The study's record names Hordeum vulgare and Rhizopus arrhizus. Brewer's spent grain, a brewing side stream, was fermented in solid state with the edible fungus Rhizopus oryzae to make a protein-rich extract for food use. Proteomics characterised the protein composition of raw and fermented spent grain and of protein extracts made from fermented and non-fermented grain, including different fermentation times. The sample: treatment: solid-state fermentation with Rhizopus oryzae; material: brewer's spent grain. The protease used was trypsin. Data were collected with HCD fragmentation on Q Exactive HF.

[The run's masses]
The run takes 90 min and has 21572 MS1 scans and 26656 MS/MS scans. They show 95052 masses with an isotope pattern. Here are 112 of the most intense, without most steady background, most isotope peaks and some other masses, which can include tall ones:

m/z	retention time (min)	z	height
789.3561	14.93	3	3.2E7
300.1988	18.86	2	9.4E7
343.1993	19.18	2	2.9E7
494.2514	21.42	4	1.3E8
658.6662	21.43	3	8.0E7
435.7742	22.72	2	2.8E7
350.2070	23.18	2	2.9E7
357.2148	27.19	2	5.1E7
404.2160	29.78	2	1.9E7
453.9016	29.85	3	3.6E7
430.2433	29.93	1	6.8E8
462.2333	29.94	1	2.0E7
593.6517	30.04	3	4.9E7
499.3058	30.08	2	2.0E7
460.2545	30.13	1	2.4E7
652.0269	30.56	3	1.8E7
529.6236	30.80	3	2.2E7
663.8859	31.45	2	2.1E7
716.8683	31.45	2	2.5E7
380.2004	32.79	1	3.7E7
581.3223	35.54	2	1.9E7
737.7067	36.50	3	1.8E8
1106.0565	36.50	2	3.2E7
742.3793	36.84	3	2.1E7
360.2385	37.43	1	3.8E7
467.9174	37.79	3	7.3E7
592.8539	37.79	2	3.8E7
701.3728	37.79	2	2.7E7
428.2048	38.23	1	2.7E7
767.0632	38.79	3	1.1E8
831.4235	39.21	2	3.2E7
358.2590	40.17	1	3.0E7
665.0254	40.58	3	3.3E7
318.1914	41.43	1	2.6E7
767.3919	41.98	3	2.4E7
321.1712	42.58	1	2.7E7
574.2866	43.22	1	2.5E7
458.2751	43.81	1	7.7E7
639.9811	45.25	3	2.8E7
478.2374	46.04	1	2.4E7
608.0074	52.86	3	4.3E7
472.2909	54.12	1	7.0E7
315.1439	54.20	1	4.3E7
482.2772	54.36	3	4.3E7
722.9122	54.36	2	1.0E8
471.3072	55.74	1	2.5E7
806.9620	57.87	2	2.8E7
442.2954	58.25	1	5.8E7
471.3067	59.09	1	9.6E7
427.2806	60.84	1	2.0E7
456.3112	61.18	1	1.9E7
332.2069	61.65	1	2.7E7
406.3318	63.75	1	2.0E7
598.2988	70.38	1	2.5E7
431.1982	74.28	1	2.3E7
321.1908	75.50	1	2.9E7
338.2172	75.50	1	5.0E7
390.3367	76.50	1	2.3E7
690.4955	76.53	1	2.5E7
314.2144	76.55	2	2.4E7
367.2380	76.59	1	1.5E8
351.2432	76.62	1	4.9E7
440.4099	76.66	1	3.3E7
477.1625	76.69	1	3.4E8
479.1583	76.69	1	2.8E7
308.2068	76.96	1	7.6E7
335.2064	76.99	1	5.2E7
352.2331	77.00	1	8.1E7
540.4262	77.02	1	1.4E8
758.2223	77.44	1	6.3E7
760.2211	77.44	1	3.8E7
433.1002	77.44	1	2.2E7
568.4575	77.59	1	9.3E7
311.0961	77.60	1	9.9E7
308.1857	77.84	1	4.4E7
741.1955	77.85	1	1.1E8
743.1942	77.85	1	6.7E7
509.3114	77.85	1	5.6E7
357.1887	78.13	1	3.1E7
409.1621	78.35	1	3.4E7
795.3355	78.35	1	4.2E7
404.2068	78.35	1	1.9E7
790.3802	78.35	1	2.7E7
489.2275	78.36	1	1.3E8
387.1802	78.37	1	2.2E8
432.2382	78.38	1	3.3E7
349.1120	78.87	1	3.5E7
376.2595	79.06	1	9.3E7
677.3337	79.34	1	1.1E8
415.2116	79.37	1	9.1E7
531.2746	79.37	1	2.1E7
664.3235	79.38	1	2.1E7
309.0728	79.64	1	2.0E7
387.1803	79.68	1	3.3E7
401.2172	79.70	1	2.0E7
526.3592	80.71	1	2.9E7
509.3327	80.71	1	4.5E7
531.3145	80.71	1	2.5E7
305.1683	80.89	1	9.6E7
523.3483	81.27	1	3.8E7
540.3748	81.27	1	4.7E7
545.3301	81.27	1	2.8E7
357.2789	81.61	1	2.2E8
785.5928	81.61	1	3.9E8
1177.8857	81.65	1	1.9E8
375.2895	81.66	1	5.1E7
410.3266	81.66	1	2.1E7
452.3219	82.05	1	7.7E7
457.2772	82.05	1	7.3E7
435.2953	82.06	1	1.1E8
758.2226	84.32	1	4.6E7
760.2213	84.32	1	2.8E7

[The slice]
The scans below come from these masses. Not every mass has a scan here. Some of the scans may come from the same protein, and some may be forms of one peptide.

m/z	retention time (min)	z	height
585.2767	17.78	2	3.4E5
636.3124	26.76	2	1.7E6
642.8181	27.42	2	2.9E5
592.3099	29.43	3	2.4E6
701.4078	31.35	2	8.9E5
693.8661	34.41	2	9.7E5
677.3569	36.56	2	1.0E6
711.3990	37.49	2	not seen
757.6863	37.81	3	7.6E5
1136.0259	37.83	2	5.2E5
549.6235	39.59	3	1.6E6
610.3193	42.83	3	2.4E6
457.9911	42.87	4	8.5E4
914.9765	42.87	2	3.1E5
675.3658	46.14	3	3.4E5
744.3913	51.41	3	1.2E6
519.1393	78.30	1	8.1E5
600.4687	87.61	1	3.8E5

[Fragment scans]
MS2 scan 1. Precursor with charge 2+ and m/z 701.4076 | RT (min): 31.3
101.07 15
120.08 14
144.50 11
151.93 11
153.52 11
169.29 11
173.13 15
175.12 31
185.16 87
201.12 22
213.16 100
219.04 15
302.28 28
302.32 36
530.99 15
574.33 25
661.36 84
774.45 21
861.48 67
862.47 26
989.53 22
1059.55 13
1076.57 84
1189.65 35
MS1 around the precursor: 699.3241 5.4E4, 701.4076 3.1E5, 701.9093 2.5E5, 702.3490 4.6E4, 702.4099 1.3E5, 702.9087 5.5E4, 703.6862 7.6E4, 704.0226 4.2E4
Putative peptide: LVISQSISGTGALR
ID confidence: very high
Competing matches: n/a
From: Aspartate aminotransferase (G6F51_002037, A0A9P7CFQ8)
Peak identities:
101.07 → immonium Q
173.13 → internal IS-CO
175.12 → y1
185.16 → a2
201.12 → internal IS
213.16 → b2
574.33 → y6
661.36 → y7
774.45 → y8
861.48 → y9
989.53 → y10
1059.55 → y11-NH3
1076.57 → y11
1189.65 → y12

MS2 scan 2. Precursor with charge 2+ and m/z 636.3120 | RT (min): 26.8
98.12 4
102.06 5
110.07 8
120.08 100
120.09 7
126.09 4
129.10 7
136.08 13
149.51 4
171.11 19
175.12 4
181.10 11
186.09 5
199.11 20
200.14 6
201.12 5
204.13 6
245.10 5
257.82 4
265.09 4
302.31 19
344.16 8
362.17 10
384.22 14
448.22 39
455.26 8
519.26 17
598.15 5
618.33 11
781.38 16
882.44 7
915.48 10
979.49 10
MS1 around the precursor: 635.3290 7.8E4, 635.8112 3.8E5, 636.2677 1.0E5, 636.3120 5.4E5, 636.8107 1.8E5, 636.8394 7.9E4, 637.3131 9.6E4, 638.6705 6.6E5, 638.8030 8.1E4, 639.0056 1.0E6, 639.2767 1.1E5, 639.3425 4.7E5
Putative peptide: SGFPTYVAPM[Oxidation]GK selected as M+1
ID confidence: very high
Competing matches: n/a
From: Pyruvate decarboxylase (G6F51_003894, A0A9P7CDF0)
Peak identities:
120.08 → immonium F
129.10 → y1-H2O
136.08 → immonium Y
171.11 → internal VA
181.10 → internal PT-H2O
199.11 → internal PT
204.13 → y2
245.10 → internal PM[Oxidation]
344.16 → internal PTY-H2O
362.17 → internal PTY
384.22 → y4-CH4SO
448.22 → y4
455.26 → y5-CH4SO
519.26 → y5
618.33 → y6
781.38 → y7
882.44 → y8
979.49 → y9

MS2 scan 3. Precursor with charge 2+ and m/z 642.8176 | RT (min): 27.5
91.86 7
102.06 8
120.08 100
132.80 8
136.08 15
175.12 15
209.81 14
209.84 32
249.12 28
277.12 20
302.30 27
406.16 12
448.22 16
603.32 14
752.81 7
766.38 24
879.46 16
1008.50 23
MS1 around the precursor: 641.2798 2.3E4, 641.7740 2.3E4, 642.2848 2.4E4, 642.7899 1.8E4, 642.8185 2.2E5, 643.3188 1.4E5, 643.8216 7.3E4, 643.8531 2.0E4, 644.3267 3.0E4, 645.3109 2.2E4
Putative peptide: FEELYSNNIR
ID confidence: very high
Competing matches: n/a
From: Ubiquitin-activating enzyme E1 1 (G6F64_003808, A0A9P7BUD4)
Peak identities:
102.06 → immonium E
120.08 → immonium F
136.08 → immonium Y
175.12 → y1
249.12 → a2
277.12 → b2
406.16 → b3
603.32 → y5
766.38 → y6
879.46 → y7
1008.50 → y8

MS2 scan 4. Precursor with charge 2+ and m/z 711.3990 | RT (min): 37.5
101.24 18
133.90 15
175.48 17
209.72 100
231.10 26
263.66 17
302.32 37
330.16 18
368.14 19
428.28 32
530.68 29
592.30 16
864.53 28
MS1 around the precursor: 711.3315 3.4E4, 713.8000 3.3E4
Putative peptide: TEVEVPEPIPALK
ID confidence: high
Competing matches: n/a
From: a variant or close relative of Pyruvate decarboxylase (G6F51_003894, A0A9P7CDF0)
Peak identities:
231.10 → b2
330.16 → b3
428.28 → y4
864.53 → y8

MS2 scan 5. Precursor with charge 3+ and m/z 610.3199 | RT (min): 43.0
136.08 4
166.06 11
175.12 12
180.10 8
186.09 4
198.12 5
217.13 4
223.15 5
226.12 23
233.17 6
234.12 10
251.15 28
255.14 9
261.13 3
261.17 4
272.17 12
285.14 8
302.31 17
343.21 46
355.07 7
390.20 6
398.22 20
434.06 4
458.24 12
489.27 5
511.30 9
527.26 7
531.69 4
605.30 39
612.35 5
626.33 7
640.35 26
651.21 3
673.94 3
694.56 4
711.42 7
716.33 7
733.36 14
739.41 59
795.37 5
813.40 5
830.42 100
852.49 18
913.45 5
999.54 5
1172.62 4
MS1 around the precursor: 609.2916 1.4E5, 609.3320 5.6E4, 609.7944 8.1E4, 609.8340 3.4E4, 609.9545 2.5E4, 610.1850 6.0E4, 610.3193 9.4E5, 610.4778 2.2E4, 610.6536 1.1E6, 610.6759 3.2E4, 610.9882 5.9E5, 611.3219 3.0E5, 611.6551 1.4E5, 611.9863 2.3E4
Putative peptide: IHFLEVIM[Oxidation]PQFDAPR
ID confidence: very high
Competing matches: n/a
From: Pyruvate decarboxylase (G6F51_003894, A0A9P7CDF0)
Peak identities:
175.12 → y1
198.12 → internal PQ-CO
223.15 → a2
226.12 → internal PQ
251.15 → b2
255.14 → y2-NH3
261.13 → internal IM[Oxidation]
272.17 → y2
285.14 → internal HF
343.21 → y3
390.20 → internal FLE
398.22 → b3
458.24 → y4
489.27 → internal FLEV
511.30 → b4
527.26 → internal HFLE
605.30 → y5
612.35 → a5
640.35 → b5
711.42 → a6
716.33 → y6-NH3
733.36 → y6
739.41 → b6
813.40 → y7-NH3
830.42 → y7
852.49 → b7
999.54 → b8

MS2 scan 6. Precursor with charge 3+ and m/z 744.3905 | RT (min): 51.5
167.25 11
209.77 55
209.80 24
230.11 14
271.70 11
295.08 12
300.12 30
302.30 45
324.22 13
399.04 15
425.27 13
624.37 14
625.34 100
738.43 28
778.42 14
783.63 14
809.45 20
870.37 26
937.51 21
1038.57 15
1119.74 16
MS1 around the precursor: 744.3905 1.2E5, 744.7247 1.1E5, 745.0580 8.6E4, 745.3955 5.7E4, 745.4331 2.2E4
Putative peptide: VSM[Oxidation]M[Oxidation]EFIPLLTQALPQQPR
ID confidence: high
Competing matches: n/a
From: Pyruvate decarboxylase (G6F51_003894, A0A9P7CDF0)
Peak identities:
230.11 → internal TQ
295.08 → internal M[Oxidation]M[Oxidation]
425.27 → internal PLLT
624.37 → y11-NH3^2
625.34 → y5
738.43 → y6
809.45 → y7
870.37 → b7
937.51 → y8
1038.57 → y9

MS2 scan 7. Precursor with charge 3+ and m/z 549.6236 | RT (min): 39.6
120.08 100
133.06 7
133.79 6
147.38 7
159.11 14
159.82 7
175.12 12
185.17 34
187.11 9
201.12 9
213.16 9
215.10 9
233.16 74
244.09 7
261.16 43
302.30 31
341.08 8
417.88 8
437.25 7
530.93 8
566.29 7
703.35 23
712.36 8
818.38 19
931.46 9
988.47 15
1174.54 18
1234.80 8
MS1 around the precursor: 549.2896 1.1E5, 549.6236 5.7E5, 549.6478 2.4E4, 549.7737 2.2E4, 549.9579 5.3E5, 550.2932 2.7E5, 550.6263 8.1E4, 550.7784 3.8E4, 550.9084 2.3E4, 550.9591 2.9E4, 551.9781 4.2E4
Putative peptide: LFLVDAGLDHEYVR
ID confidence: very high
Competing matches: n/a
From: Glutathione S-transferase (G6F64_006815, A0A9P6X846)
Peak identities:
120.08 → immonium F
175.12 → y1
185.17 → internal LV-CO
187.11 → internal VD-CO
213.16 → internal LV
215.10 → internal VD
233.16 → a2
244.09 → internal DAG
261.16 → b2
437.25 → y3
566.29 → y4
703.35 → y5
818.38 → y6
931.46 → y7
988.47 → y8
1174.54 → y10

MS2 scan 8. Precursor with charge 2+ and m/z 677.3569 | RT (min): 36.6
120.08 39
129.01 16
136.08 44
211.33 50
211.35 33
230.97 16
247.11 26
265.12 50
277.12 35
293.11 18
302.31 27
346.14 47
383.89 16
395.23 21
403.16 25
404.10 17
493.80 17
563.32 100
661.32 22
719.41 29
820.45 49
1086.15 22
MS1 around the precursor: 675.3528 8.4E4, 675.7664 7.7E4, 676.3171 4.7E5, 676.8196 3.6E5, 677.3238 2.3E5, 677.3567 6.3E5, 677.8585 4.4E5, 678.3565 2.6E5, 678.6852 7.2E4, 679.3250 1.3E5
Putative peptide: EYAGITGVPAFTK
ID confidence: high
Competing matches: n/a
From: Aspartate aminotransferase (G6F51_002037, A0A9P7CFQ8)
Peak identities:
120.08 → immonium F
136.08 → immonium Y
265.12 → a2
293.11 → b2
346.14 → b3-H2O
395.23 → y3
403.16 → b4-H2O
563.32 → y5
719.41 → y7
820.45 → y8

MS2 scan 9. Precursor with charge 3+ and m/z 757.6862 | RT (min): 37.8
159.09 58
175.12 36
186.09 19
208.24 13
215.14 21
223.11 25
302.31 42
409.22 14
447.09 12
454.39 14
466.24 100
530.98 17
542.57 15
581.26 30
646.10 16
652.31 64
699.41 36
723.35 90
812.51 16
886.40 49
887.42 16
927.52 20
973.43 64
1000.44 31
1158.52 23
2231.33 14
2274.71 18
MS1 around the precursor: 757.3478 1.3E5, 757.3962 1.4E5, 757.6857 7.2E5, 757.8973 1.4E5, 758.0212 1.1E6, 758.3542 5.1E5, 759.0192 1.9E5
Putative peptide: LTWGNNANELNASYAADGYAR
ID confidence: very high
Competing matches: n/a
From: Pyruvate decarboxylase (G6F51_003894, A0A9P7CDF0)
Peak identities:
159.09 → immonium W
175.12 → y1
186.09 → internal NA
215.14 → b2
409.22 → y3
466.24 → y4
581.26 → y5
652.31 → y6
723.35 → y7
886.40 → y8
973.43 → y9
1000.44 → b9
1158.52 → y11

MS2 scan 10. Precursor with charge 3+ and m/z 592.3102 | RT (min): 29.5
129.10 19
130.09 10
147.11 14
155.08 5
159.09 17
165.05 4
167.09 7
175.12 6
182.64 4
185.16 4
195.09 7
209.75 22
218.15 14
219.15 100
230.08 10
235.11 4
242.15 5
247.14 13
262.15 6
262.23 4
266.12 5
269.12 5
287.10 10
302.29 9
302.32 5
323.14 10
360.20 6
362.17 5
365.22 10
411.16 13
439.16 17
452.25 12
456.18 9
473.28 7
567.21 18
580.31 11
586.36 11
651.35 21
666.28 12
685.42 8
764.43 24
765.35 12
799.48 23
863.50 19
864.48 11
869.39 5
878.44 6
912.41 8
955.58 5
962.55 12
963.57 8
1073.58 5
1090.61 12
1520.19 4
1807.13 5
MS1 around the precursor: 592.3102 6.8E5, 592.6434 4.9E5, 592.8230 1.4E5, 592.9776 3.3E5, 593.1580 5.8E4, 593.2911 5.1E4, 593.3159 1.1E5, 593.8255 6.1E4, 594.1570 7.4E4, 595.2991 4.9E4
Putative peptide: FVDEGHQVVLAQSFAK
ID confidence: very high
Competing matches: n/a
From: Aspartate aminotransferase (G6F51_002037, A0A9P7CFQ8)
Peak identities:
129.10 → y1-H2O
130.09 → y1-NH3
147.11 → y1
167.09 → internal GH-CO
195.09 → internal GH
218.15 → y2
219.15 → a2
235.11 → internal SF
247.14 → b2
266.12 → internal HQ
323.14 → internal GHQ
362.17 → b3
365.22 → y3
439.16 → internal DEGH
452.25 → y4
473.28 → y9-NH3^2
580.31 → y5
651.35 → y6
764.43 → y7
863.50 → y8
912.41 → b8
962.55 → y9
1090.61 → y10

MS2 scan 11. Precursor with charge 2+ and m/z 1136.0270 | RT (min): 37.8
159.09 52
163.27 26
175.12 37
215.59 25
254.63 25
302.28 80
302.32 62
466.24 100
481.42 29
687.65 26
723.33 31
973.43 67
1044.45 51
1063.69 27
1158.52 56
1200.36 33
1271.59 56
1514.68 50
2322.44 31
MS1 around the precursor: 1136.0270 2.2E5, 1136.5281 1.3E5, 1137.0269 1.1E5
Same neutral mass as scan 9, in a different charge state and at about the same time. Recurring here: scan 9's y1, y4, y7, y9 and y11.
Putative peptide: LTWGNNANELNASYAADGYAR
ID confidence: high
Competing matches: n/a
From: Pyruvate decarboxylase (G6F51_003894, A0A9P7CDF0)
Peak identities:
159.09 → immonium W
175.12 → y1
466.24 → y4
723.33 → y7
973.43 → y9
1044.45 → y10
1158.52 → y11
1271.59 → y12
1514.68 → y14

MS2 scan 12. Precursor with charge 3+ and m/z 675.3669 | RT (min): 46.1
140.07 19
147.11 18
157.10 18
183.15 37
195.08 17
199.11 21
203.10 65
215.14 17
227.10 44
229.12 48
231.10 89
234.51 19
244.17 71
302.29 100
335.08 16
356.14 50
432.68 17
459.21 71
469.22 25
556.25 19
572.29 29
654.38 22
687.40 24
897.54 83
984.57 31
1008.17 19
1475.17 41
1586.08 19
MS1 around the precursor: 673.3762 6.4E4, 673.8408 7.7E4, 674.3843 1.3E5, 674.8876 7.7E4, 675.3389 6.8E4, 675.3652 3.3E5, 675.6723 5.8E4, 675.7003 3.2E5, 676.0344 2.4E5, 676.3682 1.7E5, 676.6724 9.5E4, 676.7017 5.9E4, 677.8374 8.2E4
Putative peptide: TEVEIPEELSPLQTTLPK
ID confidence: high
Competing matches: n/a
From: Pyruvate decarboxylase (G6F51_003894, A0A9P7CDF0)
Peak identities:
147.11 → y1
199.11 → internal PE-CO
203.10 → a2
215.14 → internal TL
227.10 → internal PE
229.12 → internal EV
231.10 → b2
244.17 → y2
356.14 → internal PEE
459.21 → b4
572.29 → b5
654.38 → internal PLQTTL
687.40 → y6
897.54 → y8
984.57 → y9

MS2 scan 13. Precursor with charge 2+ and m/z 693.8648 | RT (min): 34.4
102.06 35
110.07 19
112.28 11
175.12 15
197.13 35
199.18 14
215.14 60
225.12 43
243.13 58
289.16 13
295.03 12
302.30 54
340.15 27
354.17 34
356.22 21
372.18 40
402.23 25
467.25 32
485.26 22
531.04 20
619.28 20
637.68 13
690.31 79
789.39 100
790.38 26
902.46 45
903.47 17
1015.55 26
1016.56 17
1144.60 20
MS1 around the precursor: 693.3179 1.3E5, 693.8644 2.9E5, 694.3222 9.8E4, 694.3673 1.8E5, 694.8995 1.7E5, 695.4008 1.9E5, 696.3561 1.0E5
Putative peptide: ELELLVANSENR
ID confidence: very high
Competing matches: n/a
From: Pyruvate decarboxylase (G6F51_003894, A0A9P7CDF0)
Peak identities:
102.06 → a1
175.12 → y1
215.14 → a2
225.12 → b2-H2O
243.13 → b2
289.16 → y2
354.17 → b3-H2O
356.22 → internal LEL
372.18 → b3
467.25 → b4-H2O
485.26 → b4
619.28 → y5
690.31 → y6
789.39 → y7
902.46 → y8
1015.55 → y9
1144.60 → y10

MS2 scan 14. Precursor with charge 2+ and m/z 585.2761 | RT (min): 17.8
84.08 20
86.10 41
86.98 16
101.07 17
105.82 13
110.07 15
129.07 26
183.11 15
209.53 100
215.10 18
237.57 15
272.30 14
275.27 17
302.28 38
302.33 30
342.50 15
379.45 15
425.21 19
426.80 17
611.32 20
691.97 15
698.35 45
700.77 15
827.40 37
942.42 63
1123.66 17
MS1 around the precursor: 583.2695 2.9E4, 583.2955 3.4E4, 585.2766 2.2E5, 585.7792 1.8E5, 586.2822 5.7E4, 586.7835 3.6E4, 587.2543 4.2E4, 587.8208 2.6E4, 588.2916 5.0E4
Putative peptide: GAVDESSVSYR
ID confidence: very high
Competing matches: n/a
From: a variant or close relative of Pyruvate decarboxylase (G6F51_003894, A0A9P7CDF0)
Peak identities:
101.07 → a2
129.07 → b2
425.21 → y3
611.32 → y5
698.35 → y6
827.40 → y7
942.42 → y8

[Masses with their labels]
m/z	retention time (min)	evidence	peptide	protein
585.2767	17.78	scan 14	GAVDESSVSYR	a variant or close relative of Pyruvate decarboxylase (A0A9P7CDF0)
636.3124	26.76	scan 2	SGFPTYVAPM[Oxidation]GK selected as M+1	Pyruvate decarboxylase (A0A9P7CDF0)
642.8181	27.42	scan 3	FEELYSNNIR	Ubiquitin-activating enzyme E1 1 (A0A9P7BUD4)
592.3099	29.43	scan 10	FVDEGHQVVLAQSFAK	Aspartate aminotransferase (A0A9P7CFQ8)
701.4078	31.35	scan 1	LVISQSISGTGALR	Aspartate aminotransferase (A0A9P7CFQ8)
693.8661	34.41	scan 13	ELELLVANSENR	Pyruvate decarboxylase (A0A9P7CDF0)
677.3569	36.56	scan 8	EYAGITGVPAFTK	Aspartate aminotransferase (A0A9P7CFQ8)
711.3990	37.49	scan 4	TEVEVPEPIPALK	a variant or close relative of Pyruvate decarboxylase (A0A9P7CDF0)
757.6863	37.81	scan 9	LTWGNNANELNASYAADGYAR	Pyruvate decarboxylase (A0A9P7CDF0)
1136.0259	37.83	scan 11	LTWGNNANELNASYAADGYAR	Pyruvate decarboxylase (A0A9P7CDF0)
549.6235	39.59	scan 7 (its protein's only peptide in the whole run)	LFLVDAGLDHEYVR	Glutathione S-transferase (A0A9P6X846) (rests on one peptide)
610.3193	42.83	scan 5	IHFLEVIM[Oxidation]PQFDAPR	Pyruvate decarboxylase (A0A9P7CDF0)
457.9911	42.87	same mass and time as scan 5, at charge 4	IHFLEVIM[Oxidation]PQFDAPR	Pyruvate decarboxylase (A0A9P7CDF0)
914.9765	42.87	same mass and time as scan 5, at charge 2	IHFLEVIM[Oxidation]PQFDAPR	Pyruvate decarboxylase (A0A9P7CDF0)
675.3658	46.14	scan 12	TEVEIPEELSPLQTTLPK	Pyruvate decarboxylase (A0A9P7CDF0)
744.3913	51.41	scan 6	VSM[Oxidation]M[Oxidation]EFIPLLTQALPQQPR	Pyruvate decarboxylase (A0A9P7CDF0)
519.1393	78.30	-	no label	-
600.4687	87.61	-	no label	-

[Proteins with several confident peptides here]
- Scans 1, 8 and 10: 3 peptides of Aspartate aminotransferase (G6F51_002037, A0A9P7CFQ8). These scans cover residues 86-98, 117-130 and 255-270 of its 423 residues.
- Scans 2, 4, 5, 6, 9, 11, 12, 13 and 14: 8 peptides of Pyruvate decarboxylase (G6F51_003894, A0A9P7CDF0) or of its close relatives.